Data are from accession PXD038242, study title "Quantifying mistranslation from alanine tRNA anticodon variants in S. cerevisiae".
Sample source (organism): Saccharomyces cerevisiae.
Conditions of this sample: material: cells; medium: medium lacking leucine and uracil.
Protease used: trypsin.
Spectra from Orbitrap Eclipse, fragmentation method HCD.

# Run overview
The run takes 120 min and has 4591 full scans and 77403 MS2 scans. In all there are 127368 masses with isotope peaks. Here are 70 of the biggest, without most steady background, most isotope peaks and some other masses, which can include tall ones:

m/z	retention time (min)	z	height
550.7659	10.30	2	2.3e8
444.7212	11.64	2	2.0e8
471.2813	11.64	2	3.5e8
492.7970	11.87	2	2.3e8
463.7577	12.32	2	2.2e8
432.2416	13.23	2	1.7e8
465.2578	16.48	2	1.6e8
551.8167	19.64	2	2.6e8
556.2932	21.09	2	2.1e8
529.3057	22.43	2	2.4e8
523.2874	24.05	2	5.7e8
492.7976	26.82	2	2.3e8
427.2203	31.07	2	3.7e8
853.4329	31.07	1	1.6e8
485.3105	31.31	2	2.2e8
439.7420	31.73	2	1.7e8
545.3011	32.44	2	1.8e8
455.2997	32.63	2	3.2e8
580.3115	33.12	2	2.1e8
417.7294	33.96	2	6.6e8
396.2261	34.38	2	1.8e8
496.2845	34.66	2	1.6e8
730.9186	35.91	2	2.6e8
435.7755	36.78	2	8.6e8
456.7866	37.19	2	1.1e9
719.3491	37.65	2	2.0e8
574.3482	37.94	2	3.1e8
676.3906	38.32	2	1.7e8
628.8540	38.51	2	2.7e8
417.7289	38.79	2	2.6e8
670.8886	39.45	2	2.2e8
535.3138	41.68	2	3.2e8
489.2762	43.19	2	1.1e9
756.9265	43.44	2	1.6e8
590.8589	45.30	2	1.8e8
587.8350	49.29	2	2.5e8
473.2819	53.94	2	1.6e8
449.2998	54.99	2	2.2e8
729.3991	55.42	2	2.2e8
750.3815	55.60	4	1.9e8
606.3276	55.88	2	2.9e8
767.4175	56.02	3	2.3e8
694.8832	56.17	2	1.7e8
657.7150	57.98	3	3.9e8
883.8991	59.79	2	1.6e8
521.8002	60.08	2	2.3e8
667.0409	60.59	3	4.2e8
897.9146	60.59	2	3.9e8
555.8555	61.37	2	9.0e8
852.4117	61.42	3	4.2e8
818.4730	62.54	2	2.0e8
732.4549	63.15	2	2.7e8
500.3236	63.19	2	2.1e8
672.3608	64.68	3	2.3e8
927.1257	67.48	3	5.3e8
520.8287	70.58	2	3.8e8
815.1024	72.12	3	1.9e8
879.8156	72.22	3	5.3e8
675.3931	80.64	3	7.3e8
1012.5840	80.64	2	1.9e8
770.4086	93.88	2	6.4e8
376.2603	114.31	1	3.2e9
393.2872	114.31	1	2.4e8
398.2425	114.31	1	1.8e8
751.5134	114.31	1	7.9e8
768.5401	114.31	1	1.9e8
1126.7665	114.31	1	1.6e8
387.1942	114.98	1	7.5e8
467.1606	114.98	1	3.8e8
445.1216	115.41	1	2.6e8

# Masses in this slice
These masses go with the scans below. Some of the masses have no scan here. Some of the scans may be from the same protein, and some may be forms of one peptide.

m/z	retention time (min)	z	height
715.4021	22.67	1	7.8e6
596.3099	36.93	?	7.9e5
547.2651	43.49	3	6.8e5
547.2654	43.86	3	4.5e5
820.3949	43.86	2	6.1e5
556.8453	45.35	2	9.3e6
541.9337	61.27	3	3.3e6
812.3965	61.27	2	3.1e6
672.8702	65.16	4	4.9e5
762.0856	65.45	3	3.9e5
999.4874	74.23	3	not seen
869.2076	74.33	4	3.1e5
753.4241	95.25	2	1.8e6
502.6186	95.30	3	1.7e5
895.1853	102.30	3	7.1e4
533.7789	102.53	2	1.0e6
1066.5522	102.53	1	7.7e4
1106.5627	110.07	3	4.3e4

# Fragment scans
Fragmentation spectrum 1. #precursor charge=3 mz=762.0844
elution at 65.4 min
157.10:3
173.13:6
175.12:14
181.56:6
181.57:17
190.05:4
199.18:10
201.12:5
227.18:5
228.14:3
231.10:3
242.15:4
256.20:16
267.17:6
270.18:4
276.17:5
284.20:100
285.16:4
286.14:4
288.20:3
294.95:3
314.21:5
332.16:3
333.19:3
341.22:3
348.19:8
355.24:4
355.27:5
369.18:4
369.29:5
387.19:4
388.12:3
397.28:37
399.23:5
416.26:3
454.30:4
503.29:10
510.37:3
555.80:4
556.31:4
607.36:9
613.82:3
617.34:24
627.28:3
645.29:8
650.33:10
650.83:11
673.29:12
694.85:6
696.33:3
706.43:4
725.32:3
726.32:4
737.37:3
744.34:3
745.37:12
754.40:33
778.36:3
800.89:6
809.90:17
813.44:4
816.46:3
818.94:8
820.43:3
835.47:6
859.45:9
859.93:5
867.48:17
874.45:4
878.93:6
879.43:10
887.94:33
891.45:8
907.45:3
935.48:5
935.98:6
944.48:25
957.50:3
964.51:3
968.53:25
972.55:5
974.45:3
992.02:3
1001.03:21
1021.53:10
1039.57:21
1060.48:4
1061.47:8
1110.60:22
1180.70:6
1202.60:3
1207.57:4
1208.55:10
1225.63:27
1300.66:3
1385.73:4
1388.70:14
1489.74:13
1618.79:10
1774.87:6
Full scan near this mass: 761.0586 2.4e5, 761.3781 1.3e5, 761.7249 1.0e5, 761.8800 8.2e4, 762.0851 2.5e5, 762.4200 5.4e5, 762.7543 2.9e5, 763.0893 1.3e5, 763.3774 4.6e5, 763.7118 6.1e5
Top hit: IK[Acetyl]IIGVETYDAATLHNSLQR
Confidence in the match: high, 99%
From: Threonine dehydratase, mitochondrial (ILV1, P00927)
Annotation: {"157.10": "int. GV", "173.13": "int. SL-CO", "175.12": "y_1", "199.18": "int. II-CO", "201.12": "int. SL", "227.18": "int. II", "231.10": "int. ET", "242.15": "int. LQ", "256.20": "a_2", "267.17": "b_2-NH3", "270.18": "int. IGV", "284.20": "b_2", "286.14": "int. GVE", "369.29": "a_3", "387.19": "int. GVET", "397.28": "b_3", "399.23": "int. IGVE", "416.26": "y_3", "454.30": "int. K[Acetyl]IIG", "503.29": "y_4", "510.37": "b_4", "555.80": "y_10^2+", "556.31": "y_10^2+ 13C", "617.34": "y_5", "694.85": "y_12^2+", "737.37": "y_6-NH3", "745.37": "y_13^2+", "754.40": "y_6", "800.89": "y_14-H2O^2+", "809.90": "y_14^2+", "867.48": "y_7", "878.93": "y_16-H2O^2+", "879.43": "y_16-NH3^2+", "887.94": "y_16^2+", "935.48": "y_17-H2O^2+", "935.98": "y_17-NH3^2+", "944.48": "y_17^2+", "968.53": "y_8", "992.02": "y_18-H2O^2+", "1001.03": "y_18^2+", "1039.57": "y_9", "1110.60": "y_10", "1225.63": "y_11", "1388.70": "y_12", "1489.74": "y_13", "1618.79": "y_14", "1774.87": "y_16"}

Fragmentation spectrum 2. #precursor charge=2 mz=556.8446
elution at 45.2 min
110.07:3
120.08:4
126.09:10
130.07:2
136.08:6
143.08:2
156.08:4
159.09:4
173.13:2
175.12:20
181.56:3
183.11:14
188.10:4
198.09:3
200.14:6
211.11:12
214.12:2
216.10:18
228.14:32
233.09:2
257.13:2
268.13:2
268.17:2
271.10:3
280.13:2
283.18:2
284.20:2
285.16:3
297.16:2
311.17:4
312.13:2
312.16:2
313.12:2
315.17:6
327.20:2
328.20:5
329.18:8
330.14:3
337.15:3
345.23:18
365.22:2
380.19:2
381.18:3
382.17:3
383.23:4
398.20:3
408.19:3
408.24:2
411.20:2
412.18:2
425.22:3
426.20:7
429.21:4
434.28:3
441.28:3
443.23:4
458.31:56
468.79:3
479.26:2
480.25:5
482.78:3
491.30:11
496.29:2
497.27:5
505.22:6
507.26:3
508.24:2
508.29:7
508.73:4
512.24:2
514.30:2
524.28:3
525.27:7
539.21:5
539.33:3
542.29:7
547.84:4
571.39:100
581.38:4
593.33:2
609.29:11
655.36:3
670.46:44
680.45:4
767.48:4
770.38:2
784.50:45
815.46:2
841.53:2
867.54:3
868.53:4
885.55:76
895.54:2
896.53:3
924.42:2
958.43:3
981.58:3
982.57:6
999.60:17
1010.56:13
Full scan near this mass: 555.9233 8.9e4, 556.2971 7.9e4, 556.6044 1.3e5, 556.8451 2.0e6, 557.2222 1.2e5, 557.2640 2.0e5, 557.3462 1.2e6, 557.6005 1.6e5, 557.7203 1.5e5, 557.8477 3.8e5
Top hit: LNTNVILK[Acetyl]R
Confidence in the match: high, 99%
From: Threonine dehydratase, mitochondrial (ILV1, P00927)
Annotation: {"126.09": "Imm-K(ac)-NH3", "175.12": "y_1", "188.10": "int. NT-CO", "198.09": "int. NT-H2O", "200.14": "a_2", "211.11": "b_2-NH3", "214.12": "int. NV", "216.10": "int. NT", "228.14": "b_2", "284.20": "int. LK[Acetyl]", "297.16": "int. TNV-H2O", "311.17": "b_3-H2O", "312.13": "int. NTN-H2O", "312.16": "b_3-NH3", "315.17": "int. TNV", "327.20": "int. NVI", "328.20": "y_2-NH3", "329.18": "b_3", "330.14": "int. NTN", "345.23": "y_2", "425.22": "b_4-H2O", "426.20": "b_4-NH3", "429.21": "int. NTNV", "434.28": "y_7-H2O^2+", "441.28": "y_3-NH3", "443.23": "b_4", "458.31": "y_3", "491.30": "y_8-H2O^2+", "514.30": "a_5", "524.28": "b_5-H2O", "525.27": "b_5-NH3", "542.29": "b_5", "547.84": "prec-H2O^2+", "571.39": "y_4", "670.46": "y_5", "767.48": "y_6-NH3", "784.50": "y_6", "867.54": "y_7-H2O", "868.53": "y_7-NH3", "885.55": "y_7", "981.58": "y_8-H2O", "982.57": "y_8-NH3", "999.60": "y_8"}

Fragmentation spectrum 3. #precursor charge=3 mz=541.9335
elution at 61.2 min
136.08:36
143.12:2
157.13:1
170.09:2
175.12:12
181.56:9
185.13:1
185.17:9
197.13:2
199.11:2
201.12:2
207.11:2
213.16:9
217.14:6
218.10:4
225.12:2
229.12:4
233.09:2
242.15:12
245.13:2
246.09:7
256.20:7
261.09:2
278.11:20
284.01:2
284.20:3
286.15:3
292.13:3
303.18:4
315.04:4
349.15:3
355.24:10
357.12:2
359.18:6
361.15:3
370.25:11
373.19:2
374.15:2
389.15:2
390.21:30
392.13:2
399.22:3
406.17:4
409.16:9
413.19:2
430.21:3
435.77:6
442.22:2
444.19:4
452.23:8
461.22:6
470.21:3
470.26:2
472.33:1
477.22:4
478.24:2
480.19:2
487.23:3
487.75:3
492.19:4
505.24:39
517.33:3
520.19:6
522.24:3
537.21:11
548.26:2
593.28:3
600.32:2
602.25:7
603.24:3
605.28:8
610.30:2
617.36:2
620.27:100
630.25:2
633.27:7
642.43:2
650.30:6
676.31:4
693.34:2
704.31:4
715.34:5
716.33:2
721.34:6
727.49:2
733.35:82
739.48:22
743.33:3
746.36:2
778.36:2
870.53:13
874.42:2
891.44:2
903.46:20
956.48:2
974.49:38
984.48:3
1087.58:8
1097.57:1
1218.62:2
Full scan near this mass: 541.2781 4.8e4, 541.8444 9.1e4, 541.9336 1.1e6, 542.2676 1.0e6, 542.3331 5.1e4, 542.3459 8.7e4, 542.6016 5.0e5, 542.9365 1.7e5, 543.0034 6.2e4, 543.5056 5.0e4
Top hit: GAYNMIAK[Acetyl]LDDSQR
Confidence in the match: high, 99%
From: Threonine dehydratase, mitochondrial (ILV1, P00927)
Annotation: {"136.08": "Imm-Y", "143.12": "Imm-K(ac)", "157.13": "int. IA-CO", "175.12": "y_1", "185.13": "int. IA", "201.12": "int. LD-CO", "217.14": "int. MI-CO", "218.10": "int. NM-CO", "229.12": "int. LD", "242.15": "int. AK[Acetyl]", "245.13": "int. MI", "246.09": "int. NM", "256.20": "int. K[Acetyl]L-CO", "278.11": "int. YN", "284.20": "int. K[Acetyl]L", "286.15": "y_2-NH3", "292.13": "b_3", "303.18": "y_2", "349.15": "int. AYN", "355.24": "int. IAK[Acetyl]", "359.18": "int. NMI", "373.19": "y_3-NH3", "389.15": "b_4-NH3", "390.21": "y_3", "399.22": "int. K[Acetyl]LD", "406.17": "b_4", "409.16": "int. YNM", "430.21": "int. NMIA", "452.23": "y_7^2+", "470.26": "int. AK[Acetyl]LD", "480.19": "int. AYNM", "487.23": "y_4-H2O", "487.75": "y_8^2+", "505.24": "y_4", "520.19": "b_5-NH3", "522.24": "int. YNMI", "537.21": "b_5", "602.25": "y_5-H2O", "603.24": "y_5-NH3", "620.27": "y_5", "633.27": "b_6-NH3", "650.30": "b_6", "693.34": "a_7", "704.31": "b_7-NH3", "715.34": "y_6-H2O", "721.34": "b_7", "733.35": "y_6", "874.42": "b_8-NH3", "891.44": "b_8", "903.46": "y_7", "956.48": "y_8-H2O", "974.49": "y_8", "1087.58": "y_9", "1218.62": "y_10"}

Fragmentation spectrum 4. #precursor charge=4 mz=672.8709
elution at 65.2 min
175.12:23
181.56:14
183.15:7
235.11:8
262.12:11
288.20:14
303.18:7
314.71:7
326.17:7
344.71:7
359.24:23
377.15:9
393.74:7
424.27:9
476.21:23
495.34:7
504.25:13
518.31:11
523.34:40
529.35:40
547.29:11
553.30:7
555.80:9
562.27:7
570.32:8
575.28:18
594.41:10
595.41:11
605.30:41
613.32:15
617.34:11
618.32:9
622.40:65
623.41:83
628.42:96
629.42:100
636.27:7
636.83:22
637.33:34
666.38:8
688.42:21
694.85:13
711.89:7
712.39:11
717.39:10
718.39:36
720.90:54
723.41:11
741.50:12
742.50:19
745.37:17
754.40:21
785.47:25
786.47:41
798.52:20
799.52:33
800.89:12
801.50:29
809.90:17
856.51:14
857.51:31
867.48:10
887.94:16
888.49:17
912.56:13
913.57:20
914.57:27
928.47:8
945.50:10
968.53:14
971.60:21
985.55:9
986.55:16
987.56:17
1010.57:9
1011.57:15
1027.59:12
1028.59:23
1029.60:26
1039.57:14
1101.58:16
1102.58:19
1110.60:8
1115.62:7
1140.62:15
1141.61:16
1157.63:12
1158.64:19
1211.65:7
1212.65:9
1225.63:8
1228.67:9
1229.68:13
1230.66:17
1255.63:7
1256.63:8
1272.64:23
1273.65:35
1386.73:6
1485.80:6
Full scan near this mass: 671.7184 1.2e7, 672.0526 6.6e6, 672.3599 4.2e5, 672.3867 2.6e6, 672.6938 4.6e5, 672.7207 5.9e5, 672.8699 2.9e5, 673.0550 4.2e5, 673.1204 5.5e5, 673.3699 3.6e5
Compared with scan 1, the neutral mass is about 404.22 Da heavier. Recurring here: scan 1's y_9, y_10, y_10^2+, y_11, y_12^2+, y_13^2+, y_14^2+ and y_16^2+. Moved by the same mass: that scan's b_2 to 688.42 (b_6 here), b_3 to 801.50 (b_7 here).
Top hit: VAPHIK[Acetyl]IIGVETYDAATLHNSLQR
Confidence in the match: high, 99%
From: Threonine dehydratase, mitochondrial (ILV1, P00927)
Annotation: {"175.12": "y_1", "303.18": "y_2", "344.71": "b_6^2+", "518.31": "b_5", "547.29": "y_10-NH3^2+", "555.80": "y_10^2+", "613.32": "y_11^2+", "617.34": "y_5", "688.42": "b_6", "694.85": "y_12^2+", "745.37": "y_13^2+", "754.40": "y_6", "800.89": "y_14-H2O^2+", "801.50": "b_7", "809.90": "y_14^2+", "867.48": "y_7", "887.94": "y_16^2+", "968.53": "y_8", "971.60": "b_9", "1039.57": "y_9", "1110.60": "y_10", "1225.63": "y_11"}

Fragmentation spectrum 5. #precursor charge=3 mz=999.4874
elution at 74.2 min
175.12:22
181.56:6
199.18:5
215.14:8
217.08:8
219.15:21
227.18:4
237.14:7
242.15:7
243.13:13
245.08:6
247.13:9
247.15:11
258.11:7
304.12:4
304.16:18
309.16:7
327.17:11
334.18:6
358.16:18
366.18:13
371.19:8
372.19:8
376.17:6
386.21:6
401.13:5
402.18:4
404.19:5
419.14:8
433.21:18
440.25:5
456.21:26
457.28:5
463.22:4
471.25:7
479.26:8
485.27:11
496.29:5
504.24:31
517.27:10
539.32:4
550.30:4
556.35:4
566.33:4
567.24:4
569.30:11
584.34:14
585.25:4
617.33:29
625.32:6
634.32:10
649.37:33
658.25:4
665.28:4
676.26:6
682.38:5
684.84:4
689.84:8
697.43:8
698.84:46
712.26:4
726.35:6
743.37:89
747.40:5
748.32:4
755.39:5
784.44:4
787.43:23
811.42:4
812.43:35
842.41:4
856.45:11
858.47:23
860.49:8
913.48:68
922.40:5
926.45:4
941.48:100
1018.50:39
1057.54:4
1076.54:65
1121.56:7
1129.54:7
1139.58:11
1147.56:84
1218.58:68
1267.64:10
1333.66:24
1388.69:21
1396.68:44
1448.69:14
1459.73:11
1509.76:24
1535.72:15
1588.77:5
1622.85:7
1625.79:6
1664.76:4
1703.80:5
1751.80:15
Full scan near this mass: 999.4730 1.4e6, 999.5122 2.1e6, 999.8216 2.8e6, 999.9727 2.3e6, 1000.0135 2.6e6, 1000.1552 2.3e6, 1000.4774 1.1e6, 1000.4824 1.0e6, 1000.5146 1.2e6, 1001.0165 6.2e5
Top hit: LGSQVVLYGNDFDEAK[Acetyl]AEC[Carbamidomethyl]AK[Acetyl]LAEER
Confidence in the match: fairly high, 90%
From: Threonine dehydratase, mitochondrial (ILV1, P00927)
Annotation: {"175.12": "y_1", "304.16": "y_2", "334.18": "int. LYG", "371.19": "int. EAK[Acetyl]", "372.19": "int. GSQV", "386.21": "b_4", "402.18": "int. C[Carbamidomethyl]AK[Acetyl]", "433.21": "y_3", "457.28": "a_5", "485.27": "b_5", "504.24": "y_4", "556.35": "a_6", "566.33": "b_6-H2O", "584.34": "b_6", "617.33": "y_5", "697.43": "b_7", "787.43": "y_6", "858.47": "y_7", "860.49": "b_8", "1018.50": "y_8", "1218.58": "y_10", "1388.69": "y_11", "1459.73": "y_12", "1588.77": "y_13", "1703.80": "y_14"}

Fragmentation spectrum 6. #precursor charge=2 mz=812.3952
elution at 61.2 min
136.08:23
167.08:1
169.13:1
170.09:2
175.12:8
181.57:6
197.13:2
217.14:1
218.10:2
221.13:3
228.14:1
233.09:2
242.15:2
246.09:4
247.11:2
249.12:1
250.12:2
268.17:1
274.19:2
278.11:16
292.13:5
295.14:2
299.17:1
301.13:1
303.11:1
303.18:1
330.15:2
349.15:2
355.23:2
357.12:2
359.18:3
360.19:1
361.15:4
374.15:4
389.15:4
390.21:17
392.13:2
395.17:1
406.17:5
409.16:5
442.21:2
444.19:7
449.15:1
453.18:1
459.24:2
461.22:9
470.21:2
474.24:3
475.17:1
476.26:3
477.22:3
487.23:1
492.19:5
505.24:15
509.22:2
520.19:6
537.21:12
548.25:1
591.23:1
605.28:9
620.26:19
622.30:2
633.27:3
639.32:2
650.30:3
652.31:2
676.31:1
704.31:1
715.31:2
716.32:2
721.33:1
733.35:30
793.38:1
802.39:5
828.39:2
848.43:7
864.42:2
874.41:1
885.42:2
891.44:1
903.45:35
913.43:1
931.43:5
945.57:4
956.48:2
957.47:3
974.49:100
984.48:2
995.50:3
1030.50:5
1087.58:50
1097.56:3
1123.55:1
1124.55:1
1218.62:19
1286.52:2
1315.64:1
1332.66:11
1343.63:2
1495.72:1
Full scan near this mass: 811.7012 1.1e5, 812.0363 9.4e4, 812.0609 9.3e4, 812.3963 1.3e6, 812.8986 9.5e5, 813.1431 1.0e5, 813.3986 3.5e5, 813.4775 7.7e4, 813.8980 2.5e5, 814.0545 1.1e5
Same neutral mass as scan 3, at another charge and at about the same time. Shared peaks include that scan's y_3, y_4, y_5, y_6, y_7, y_8, y_9 and y_10.
Top hit: GAYNMIAK[Acetyl]LDDSQR
Confidence in the match: high, 99%
From: Threonine dehydratase, mitochondrial (ILV1, P00927)
Annotation: {"136.08": "Imm-Y", "175.12": "y_1", "218.10": "int. NM-CO", "242.15": "int. AK[Acetyl]", "246.09": "int. NM", "250.12": "int. YN-CO", "278.11": "int. YN", "292.13": "b_3", "303.18": "y_2", "349.15": "int. AYN", "355.23": "int. IAK[Acetyl]", "359.18": "int. NMI", "389.15": "b_4-NH3", "390.21": "y_3", "406.17": "b_4", "409.16": "int. YNM", "487.23": "y_4-H2O", "505.24": "y_4", "509.22": "a_5", "520.19": "b_5-NH3", "537.21": "b_5", "620.26": "y_5", "622.30": "a_6", "633.27": "b_6-NH3", "650.30": "b_6", "652.31": "b_12-H2O^2+", "704.31": "b_7-NH3", "716.32": "y_6-NH3", "721.33": "b_7", "733.35": "y_6", "874.41": "b_8-NH3", "891.44": "b_8", "903.45": "y_7", "956.48": "y_8-H2O", "957.47": "y_8-NH3", "974.49": "y_8", "1087.58": "y_9", "1218.62": "y_10", "1315.64": "y_11-NH3", "1332.66": "y_11", "1495.72": "y_12"}
Apparently also in the isolation window: YHGEVEIGC[Carbamidomethyl]DGSVVEYYPGFR, 3+, precursor 811.70. Ions: b_2 301.13, y_4 476.26, y_5 639.32, b_6 715.31, y_6 802.39, b_7 828.39, y_7 931.43, y_8 1030.50

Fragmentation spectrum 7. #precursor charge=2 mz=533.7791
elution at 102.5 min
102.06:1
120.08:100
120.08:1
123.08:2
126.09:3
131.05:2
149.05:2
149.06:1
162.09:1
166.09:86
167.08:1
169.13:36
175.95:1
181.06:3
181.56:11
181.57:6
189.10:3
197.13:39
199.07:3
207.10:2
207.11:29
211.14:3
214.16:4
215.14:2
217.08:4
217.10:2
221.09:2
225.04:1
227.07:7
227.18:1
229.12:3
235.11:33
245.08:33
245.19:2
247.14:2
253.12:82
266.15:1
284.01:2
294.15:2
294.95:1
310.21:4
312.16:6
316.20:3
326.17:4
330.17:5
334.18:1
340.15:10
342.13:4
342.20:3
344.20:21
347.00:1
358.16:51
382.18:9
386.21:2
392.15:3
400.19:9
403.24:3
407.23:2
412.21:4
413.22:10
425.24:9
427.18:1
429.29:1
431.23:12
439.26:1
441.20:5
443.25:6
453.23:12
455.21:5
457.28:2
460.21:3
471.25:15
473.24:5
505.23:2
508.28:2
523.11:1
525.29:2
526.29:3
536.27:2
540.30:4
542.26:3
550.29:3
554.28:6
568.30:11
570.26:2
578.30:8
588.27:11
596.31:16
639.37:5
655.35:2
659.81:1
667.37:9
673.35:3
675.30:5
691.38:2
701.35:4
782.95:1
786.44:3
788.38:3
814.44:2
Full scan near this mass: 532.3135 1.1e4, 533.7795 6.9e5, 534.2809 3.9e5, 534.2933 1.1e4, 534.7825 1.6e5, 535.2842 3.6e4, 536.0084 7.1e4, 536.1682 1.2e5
Top hit: EDLLPVFSF
Confidence in the match: high, 99%
From: Threonine dehydratase, mitochondrial (ILV1, P00927)
Annotation: {"102.06": "a_1", "120.08": "Imm-F", "166.09": "y_1", "169.13": "int. PV-CO", "197.13": "int. PV", "211.14": "int. LP", "217.08": "a_2", "227.07": "b_2-H2O", "227.18": "int. LL", "229.12": "int. DL", "235.11": "y_2-H2O", "245.08": "b_2", "247.14": "int. VF", "253.12": "y_2", "310.21": "int. LPV", "330.17": "a_3", "334.18": "int. VFS", "340.15": "b_3-H2O", "342.20": "int. DLL", "344.20": "int. PVF", "358.16": "b_3", "382.18": "y_3-H2O", "400.19": "y_3", "431.23": "int. PVFS", "439.26": "int. DLLP", "443.25": "a_4", "453.23": "b_4-H2O", "457.28": "int. LPVF", "471.25": "b_4", "540.30": "a_5", "550.29": "b_5-H2O", "568.30": "b_5", "578.30": "y_5-H2O", "596.31": "y_5", "639.37": "a_6", "667.37": "b_6", "691.38": "y_6-H2O", "786.44": "a_7", "814.44": "b_7"}

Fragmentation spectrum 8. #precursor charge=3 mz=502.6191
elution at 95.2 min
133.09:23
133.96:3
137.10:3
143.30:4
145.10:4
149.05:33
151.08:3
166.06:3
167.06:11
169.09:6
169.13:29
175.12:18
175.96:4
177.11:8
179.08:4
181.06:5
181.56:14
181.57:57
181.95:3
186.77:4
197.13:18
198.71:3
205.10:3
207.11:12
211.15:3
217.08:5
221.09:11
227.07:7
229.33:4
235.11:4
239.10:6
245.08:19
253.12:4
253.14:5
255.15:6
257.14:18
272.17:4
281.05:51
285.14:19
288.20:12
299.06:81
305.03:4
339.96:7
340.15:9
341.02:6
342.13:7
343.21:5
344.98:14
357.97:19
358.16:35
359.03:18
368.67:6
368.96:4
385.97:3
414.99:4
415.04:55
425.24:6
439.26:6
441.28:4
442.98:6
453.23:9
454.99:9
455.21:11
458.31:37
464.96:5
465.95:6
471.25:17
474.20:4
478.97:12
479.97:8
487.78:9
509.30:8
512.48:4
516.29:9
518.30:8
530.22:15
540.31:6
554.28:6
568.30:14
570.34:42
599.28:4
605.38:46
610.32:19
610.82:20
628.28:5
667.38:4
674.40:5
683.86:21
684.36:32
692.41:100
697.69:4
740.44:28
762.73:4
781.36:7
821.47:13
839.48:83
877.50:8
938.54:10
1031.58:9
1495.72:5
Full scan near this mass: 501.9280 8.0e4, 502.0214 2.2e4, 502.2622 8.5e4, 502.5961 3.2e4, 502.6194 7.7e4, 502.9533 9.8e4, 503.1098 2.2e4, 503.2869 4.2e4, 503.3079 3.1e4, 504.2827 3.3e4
Against scan 7, this peptide measures about 439.29 Da heavier. Recurring here: that scan's b_2, b_3, b_4 and b_5. Shifted by that mass: scan 7's y_1 to 605.38 (y_4 here), y_2 to 692.41 (y_5 here), y_3 to 839.48 (y_6 here).
Top hit: EDLLPVFSFK[Acetyl]LR
Confidence in the match: high, 99%
From: Threonine dehydratase, mitochondrial (ILV1, P00927)
Annotation: {"175.12": "y_1", "217.08": "a_2", "227.07": "b_2-H2O", "245.08": "b_2", "288.20": "y_2", "340.15": "b_3-H2O", "358.16": "b_3", "439.26": "int. DLLP", "441.28": "y_3-NH3", "453.23": "b_4-H2O", "458.31": "y_3", "471.25": "b_4", "509.30": "y_8-H2O^2+", "518.30": "y_8^2+", "540.31": "a_5", "568.30": "b_5", "605.38": "y_4", "674.40": "y_5-H2O", "692.41": "y_5", "821.47": "y_6-H2O", "839.48": "y_6", "938.54": "y_7"}

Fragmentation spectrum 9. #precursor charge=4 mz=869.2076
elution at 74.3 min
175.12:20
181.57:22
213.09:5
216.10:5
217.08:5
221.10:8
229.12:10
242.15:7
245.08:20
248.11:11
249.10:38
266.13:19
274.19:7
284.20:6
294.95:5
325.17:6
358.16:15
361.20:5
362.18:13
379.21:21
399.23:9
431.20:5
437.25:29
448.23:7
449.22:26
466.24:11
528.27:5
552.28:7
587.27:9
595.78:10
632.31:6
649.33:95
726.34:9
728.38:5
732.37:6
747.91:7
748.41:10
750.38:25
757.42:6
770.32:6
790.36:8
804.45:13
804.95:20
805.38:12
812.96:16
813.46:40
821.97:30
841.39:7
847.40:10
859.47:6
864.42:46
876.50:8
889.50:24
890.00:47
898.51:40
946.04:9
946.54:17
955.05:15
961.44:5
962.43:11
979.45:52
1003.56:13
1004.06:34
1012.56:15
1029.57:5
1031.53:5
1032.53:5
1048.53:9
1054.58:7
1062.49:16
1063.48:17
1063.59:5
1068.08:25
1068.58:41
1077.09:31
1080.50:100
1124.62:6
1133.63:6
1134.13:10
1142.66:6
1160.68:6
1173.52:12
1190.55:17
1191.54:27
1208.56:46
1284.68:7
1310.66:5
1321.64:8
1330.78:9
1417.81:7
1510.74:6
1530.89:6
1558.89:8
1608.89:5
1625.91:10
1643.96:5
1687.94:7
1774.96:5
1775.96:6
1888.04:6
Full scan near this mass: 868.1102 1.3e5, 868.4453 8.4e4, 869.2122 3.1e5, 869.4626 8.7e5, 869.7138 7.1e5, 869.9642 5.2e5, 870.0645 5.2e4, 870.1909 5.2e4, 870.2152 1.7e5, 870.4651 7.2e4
Top hit: QHLSPSLIK[Acetyl]LHSELK[Acetyl]LDELQTDNTPDYVR
Confidence in the match: fairly high, 90%
From: Threonine dehydratase, mitochondrial (ILV1, P00927)
Annotation: {"175.12": "y_1", "213.09": "int. PD", "216.10": "int. NT", "217.08": "int. SE", "229.12": "int. LD", "242.15": "int. LQ", "245.08": "int. DE", "248.11": "b_2-H2O", "249.10": "b_2-NH3", "266.13": "b_2", "274.19": "y_2", "284.20": "int. IK[Acetyl]", "325.17": "y_5^2+", "358.16": "int. LDE", "361.20": "b_3-H2O", "362.18": "b_3-NH3", "379.21": "b_3", "399.23": "int. K[Acetyl]LD", "437.25": "y_3", "448.23": "b_4-H2O", "449.22": "b_4-NH3", "466.24": "b_4", "528.27": "int. K[Acetyl]LDE", "552.28": "y_4", "595.78": "y_10-H2O^2+", "649.33": "y_5", "732.37": "y_6-H2O", "747.91": "b_13-H2O^2+", "748.41": "b_13-NH3^2+", "750.38": "y_6", "804.45": "b_14-H2O^2+", "804.95": "b_14-NH3^2+", "813.46": "b_14^2+", "847.40": "y_7-NH3", "859.47": "b_8-NH3", "864.42": "y_7", "876.50": "b_8", "889.50": "b_15-H2O^2+", "890.00": "b_15-NH3^2+", "898.51": "b_15^2+", "946.04": "b_16-H2O^2+", "946.54": "b_16-NH3^2+", "955.05": "b_16^2+", "961.44": "y_8-H2O", "962.43": "y_8-NH3", "979.45": "y_8", "1003.56": "b_17-H2O^2+", "1004.06": "b_17-NH3^2+", "1012.56": "b_17^2+", "1029.57": "b_9-NH3", "1032.53": "y_26^3+", "1062.49": "y_9-H2O", "1063.48": "y_9-NH3", "1068.08": "b_18-H2O^2+", "1068.58": "b_18-NH3^2+", "1077.09": "b_18^2+", "1080.50": "y_9", "1124.62": "b_19-H2O^2+", "1133.63": "b_19^2+", "1134.13": "b_19^2+ 13C", "1142.66": "b_10-NH3", "1190.55": "y_10-H2O", "1191.54": "y_10-NH3", "1208.56": "y_10", "1321.64": "y_11", "1608.89": "b_14-NH3", "1625.91": "b_14"}

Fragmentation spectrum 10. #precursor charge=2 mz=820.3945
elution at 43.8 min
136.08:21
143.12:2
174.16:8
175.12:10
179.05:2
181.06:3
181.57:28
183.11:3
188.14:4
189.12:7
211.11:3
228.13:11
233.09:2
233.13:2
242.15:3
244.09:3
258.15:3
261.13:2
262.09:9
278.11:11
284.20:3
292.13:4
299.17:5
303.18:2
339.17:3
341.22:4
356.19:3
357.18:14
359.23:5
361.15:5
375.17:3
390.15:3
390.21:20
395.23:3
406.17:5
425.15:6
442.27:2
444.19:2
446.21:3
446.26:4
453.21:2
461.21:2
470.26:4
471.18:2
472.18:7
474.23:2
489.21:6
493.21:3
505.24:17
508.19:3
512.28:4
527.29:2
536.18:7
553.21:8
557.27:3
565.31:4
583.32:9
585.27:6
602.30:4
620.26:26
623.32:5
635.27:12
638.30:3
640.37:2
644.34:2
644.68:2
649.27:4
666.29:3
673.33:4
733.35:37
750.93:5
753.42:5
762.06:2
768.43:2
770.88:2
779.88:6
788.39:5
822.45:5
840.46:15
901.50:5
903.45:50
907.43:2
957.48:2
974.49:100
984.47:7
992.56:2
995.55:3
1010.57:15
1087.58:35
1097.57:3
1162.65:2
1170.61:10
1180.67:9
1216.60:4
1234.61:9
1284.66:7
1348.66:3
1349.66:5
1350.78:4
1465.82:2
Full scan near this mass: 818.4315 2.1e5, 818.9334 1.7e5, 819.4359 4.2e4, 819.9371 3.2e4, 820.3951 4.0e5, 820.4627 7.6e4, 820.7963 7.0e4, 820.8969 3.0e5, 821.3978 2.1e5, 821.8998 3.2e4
Relative to scan 3, this peptide measures about 16.00 Da heavier. The peaks in common include scan 3's y_2, y_3, y_4, y_5, y_6, y_7, y_8 and y_9. Shifted by that mass: scan 3's b_5 to 553.21, b_6 to 666.29, b_8 to 907.43, y_10 to 1234.61.
Top hit: GAYNM[Oxidation]IAK[Acetyl]LDDSQR
Confidence in the match: high, 99%
From: Threonine dehydratase, mitochondrial (ILV1, P00927)
Annotation: {"136.08": "Imm-Y", "143.12": "Imm-K(ac)", "175.12": "y_1", "233.13": "int. M[Oxidation]I-CO", "242.15": "int. AK[Acetyl]", "261.13": "int. M[Oxidation]I", "262.09": "int. NM[Oxidation]", "278.11": "int. YN", "284.20": "int. K[Acetyl]L", "292.13": "b_3", "303.18": "y_2", "375.17": "int. NM[Oxidation]I", "390.21": "y_3", "406.17": "b_4", "425.15": "int. YNM[Oxidation]", "446.21": "int. NM[Oxidation]IA", "470.26": "int. AK[Acetyl]LD", "489.21": "b_5-CH4SO", "505.24": "y_4", "536.18": "b_5-NH3", "553.21": "b_5", "602.30": "b_6-CH4SO", "620.26": "y_5", "638.30": "a_6", "649.27": "b_6-NH3", "666.29": "b_6", "673.33": "b_7-CH4SO", "733.35": "y_6", "788.39": "prec-CH4SO^2+", "903.45": "y_7", "907.43": "b_8", "974.49": "y_8", "1087.58": "y_9", "1170.61": "y_10-CH4SO", "1216.60": "y_10-H2O", "1234.61": "y_10", "1284.66": "y_11-CH4SO", "1348.66": "y_11", "1349.66": "y_11 13C"}

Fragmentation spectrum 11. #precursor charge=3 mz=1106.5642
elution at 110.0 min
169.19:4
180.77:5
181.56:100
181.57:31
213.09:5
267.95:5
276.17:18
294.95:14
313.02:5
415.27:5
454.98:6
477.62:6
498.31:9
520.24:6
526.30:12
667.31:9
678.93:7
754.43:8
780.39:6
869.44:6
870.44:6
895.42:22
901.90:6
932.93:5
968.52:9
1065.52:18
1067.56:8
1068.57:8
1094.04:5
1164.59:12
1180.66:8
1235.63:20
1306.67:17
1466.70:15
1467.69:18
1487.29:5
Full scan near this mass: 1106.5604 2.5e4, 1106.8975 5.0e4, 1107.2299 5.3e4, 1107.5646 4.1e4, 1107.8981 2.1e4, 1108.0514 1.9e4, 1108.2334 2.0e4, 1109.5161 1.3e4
Top hit: VAQQVVDEVVLVNTDEIC[Carbamidomethyl]AAVK[Acetyl]DIFEDTR
Confidence in the match: high, 99%
From: Threonine dehydratase, mitochondrial (ILV1, P00927)
Annotation: {"276.17": "y_2", "498.31": "a_5", "520.24": "y_4", "526.30": "b_5", "667.31": "y_5", "780.39": "y_6", "869.44": "b_8", "870.44": "b_8 13C", "895.42": "y_7", "1065.52": "y_8", "1164.59": "y_9", "1180.66": "b_11", "1235.63": "y_10", "1306.67": "y_11", "1466.70": "y_12", "1467.69": "y_12 13C"}

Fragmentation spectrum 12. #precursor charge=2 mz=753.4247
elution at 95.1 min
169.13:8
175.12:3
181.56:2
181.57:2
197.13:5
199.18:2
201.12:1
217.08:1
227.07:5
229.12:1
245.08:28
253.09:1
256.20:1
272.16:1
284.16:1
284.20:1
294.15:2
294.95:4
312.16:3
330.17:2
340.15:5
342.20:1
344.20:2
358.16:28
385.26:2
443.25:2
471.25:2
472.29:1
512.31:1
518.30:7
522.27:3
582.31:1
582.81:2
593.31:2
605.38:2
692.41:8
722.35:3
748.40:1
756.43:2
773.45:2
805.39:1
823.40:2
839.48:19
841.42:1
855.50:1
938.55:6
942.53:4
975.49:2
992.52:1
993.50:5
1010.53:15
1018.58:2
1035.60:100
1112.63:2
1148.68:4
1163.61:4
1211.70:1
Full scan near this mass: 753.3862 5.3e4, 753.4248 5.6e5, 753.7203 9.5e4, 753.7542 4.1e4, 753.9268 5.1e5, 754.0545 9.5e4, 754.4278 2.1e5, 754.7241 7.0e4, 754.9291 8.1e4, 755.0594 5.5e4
Same neutral mass as scan 8, in a different charge state and at about the same time. Recurring here: that scan's b_3, b_4, y_1, y_4, y_5, y_6, y_7 and y_8^2+.
Top hit: EDLLPVFSFK[Acetyl]LR
Confidence in the match: high, 99%
From: Threonine dehydratase, mitochondrial (ILV1, P00927)
Annotation: {"169.13": "int. PV-CO", "175.12": "y_1", "197.13": "int. PV", "201.12": "int. DL-CO", "217.08": "a_2", "227.07": "b_2-H2O", "229.12": "int. DL", "245.08": "b_2", "256.20": "int. K[Acetyl]L-CO", "284.20": "int. K[Acetyl]L", "330.17": "a_3", "340.15": "b_3-H2O", "342.20": "int. DLL", "344.20": "int. PVF", "358.16": "b_3", "443.25": "a_4", "471.25": "b_4", "518.30": "y_8^2+", "605.38": "y_4", "692.41": "y_5", "748.40": "int. PVFSFK[Acetyl]", "839.48": "y_6", "938.55": "y_7", "1018.58": "y_8-NH3", "1035.60": "y_8", "1148.68": "y_9"}

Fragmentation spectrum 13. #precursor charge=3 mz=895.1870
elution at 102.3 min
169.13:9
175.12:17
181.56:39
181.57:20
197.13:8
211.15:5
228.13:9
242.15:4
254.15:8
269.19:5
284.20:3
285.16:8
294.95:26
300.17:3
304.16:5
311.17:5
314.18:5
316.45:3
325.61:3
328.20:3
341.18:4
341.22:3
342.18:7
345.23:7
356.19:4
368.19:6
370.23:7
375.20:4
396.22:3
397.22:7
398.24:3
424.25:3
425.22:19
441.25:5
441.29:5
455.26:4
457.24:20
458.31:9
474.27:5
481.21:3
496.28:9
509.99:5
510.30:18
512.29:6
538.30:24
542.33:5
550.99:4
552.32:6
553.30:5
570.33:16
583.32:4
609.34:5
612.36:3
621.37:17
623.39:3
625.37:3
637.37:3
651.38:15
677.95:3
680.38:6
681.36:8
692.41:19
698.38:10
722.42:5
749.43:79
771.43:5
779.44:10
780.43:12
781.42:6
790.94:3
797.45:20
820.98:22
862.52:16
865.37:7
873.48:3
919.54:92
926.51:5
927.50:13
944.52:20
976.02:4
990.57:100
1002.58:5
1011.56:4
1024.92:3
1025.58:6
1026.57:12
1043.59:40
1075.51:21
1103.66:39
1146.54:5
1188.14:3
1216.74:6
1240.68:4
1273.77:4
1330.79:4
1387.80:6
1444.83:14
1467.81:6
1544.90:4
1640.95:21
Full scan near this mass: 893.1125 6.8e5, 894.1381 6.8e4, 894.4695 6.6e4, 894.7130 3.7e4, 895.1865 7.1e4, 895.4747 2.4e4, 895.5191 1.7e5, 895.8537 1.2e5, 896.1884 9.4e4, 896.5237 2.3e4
Top hit: TANK[Acetyl]IGAVFVPVGGGGLIAGIGAYLK[Acetyl]R
Confidence in the match: fairly high, 90%
From: Threonine dehydratase, mitochondrial (ILV1, P00927)
Annotation: {"169.13": "int. VP-CO", "175.12": "y_1", "197.13": "int. VP", "228.13": "int. GAV", "242.15": "int. IGA", "254.15": "int. PVG", "284.20": "int. K[Acetyl]I", "285.16": "int. NK[Acetyl]", "311.17": "int. PVGG", "328.20": "y_2-NH3", "341.18": "b_7-NH3^2+", "341.22": "int. K[Acetyl]IG", "345.23": "y_2", "356.19": "int. ANK[Acetyl]", "368.19": "int. PVGGG", "375.20": "int. GAVF", "398.24": "int. NK[Acetyl]I", "425.22": "int. PVGGGG", "441.29": "y_3-NH3", "455.26": "int. NK[Acetyl]IG", "457.24": "b_4", "458.31": "y_3", "542.33": "a_5", "552.32": "b_5-H2O", "553.30": "b_5-NH3", "570.33": "b_5", "609.34": "b_6-H2O", "621.37": "y_4", "681.36": "b_7-NH3", "692.41": "y_5", "698.38": "b_7", "749.43": "y_6", "779.44": "b_8-H2O", "780.43": "b_8-NH3", "790.94": "b_17^2+", "797.45": "b_8", "820.98": "y_17^2+", "862.52": "y_7", "919.54": "y_8", "926.51": "b_9-H2O", "927.50": "b_9-NH3", "944.52": "b_9", "990.57": "y_9", "1025.58": "b_10-H2O", "1026.57": "b_10-NH3", "1043.59": "b_10", "1103.66": "y_10", "1216.74": "y_11", "1273.77": "y_12", "1330.79": "y_13", "1387.80": "y_14", "1444.83": "y_15", "1467.81": "b_16", "1640.95": "y_17"}

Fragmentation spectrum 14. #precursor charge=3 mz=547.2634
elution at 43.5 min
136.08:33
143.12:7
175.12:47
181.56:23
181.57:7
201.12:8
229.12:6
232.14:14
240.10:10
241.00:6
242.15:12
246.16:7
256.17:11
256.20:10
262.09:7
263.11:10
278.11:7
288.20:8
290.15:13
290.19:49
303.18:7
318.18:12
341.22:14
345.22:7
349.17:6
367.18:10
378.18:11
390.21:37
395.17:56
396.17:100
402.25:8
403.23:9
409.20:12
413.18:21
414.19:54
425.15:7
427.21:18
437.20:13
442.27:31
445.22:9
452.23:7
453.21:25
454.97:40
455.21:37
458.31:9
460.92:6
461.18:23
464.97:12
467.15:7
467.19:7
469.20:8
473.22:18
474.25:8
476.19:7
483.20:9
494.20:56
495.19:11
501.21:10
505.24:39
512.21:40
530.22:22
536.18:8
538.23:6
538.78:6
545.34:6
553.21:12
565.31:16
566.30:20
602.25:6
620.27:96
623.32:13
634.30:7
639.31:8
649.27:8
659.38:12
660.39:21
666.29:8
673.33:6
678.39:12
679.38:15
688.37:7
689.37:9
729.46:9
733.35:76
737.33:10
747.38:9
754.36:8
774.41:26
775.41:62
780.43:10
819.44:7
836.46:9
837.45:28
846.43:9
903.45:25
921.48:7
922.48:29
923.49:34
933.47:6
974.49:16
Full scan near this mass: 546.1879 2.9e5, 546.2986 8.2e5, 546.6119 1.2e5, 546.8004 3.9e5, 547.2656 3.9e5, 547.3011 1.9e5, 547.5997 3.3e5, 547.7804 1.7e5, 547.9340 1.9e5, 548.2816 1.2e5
The same neutral mass as scan 10, in a different charge state and at about the same time. The peaks in common include scan 10's y_1, y_2, y_3, y_4, y_5, y_6, y_7 and y_8.
Top hit: GAYNM[Oxidation]IAK[Acetyl]LDDSQR
Confidence in the match: high, 99%
From: Threonine dehydratase, mitochondrial (ILV1, P00927)
Annotation: {"136.08": "Imm-Y", "143.12": "Imm-K(ac)", "175.12": "y_1", "303.18": "y_2", "367.18": "y_6^2+", "390.21": "y_3", "425.15": "int. YNM[Oxidation]", "452.23": "y_7^2+", "505.24": "y_4", "536.18": "b_5-NH3", "538.23": "int. YNM[Oxidation]I", "553.21": "b_5", "602.25": "y_5-H2O", "620.27": "y_5", "649.27": "b_6-NH3", "666.29": "b_6", "673.33": "b_7-CH4SO", "733.35": "y_6", "737.33": "b_7", "903.45": "y_7", "974.49": "y_8"}

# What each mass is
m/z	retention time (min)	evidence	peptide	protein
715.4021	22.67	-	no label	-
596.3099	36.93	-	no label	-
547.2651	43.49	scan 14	GAYNM[Oxidation]IAK[Acetyl]LDDSQR	ILV1
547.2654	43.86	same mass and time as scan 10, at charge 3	GAYNM[Oxidation]IAK[Acetyl]LDDSQR	ILV1
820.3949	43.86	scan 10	GAYNM[Oxidation]IAK[Acetyl]LDDSQR	ILV1
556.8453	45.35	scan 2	LNTNVILK[Acetyl]R	ILV1
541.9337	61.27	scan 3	GAYNMIAK[Acetyl]LDDSQR	ILV1
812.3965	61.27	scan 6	GAYNMIAK[Acetyl]LDDSQR	ILV1
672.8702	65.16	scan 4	VAPHIK[Acetyl]IIGVETYDAATLHNSLQR	ILV1
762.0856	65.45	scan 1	IK[Acetyl]IIGVETYDAATLHNSLQR	ILV1
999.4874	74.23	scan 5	LGSQVVLYGNDFDEAK[Acetyl]AEC[Carbamidomethyl]AK[Acetyl]LAEER	ILV1
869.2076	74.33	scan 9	QHLSPSLIK[Acetyl]LHSELK[Acetyl]LDELQTDNTPDYVR	ILV1
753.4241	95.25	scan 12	EDLLPVFSFK[Acetyl]LR	ILV1
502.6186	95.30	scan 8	EDLLPVFSFK[Acetyl]LR	ILV1
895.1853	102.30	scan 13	TANK[Acetyl]IGAVFVPVGGGGLIAGIGAYLK[Acetyl]R	ILV1
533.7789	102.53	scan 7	EDLLPVFSF	ILV1
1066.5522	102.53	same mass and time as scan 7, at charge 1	EDLLPVFSF	ILV1
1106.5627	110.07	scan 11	VAQQVVDEVVLVNTDEIC[Carbamidomethyl]AAVK[Acetyl]DIFEDTR	ILV1

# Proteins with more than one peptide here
- Scans 1, 2, 3, 4, 5, 6, 7, 8, 9, 10, 11, 12, 13 and 14: 10 peptides of Threonine dehydratase, mitochondrial (ILV1, P00927). These scans cover residues 37-65, 91-125, 171-196, 226-276 and 304-332 of its 576 residues.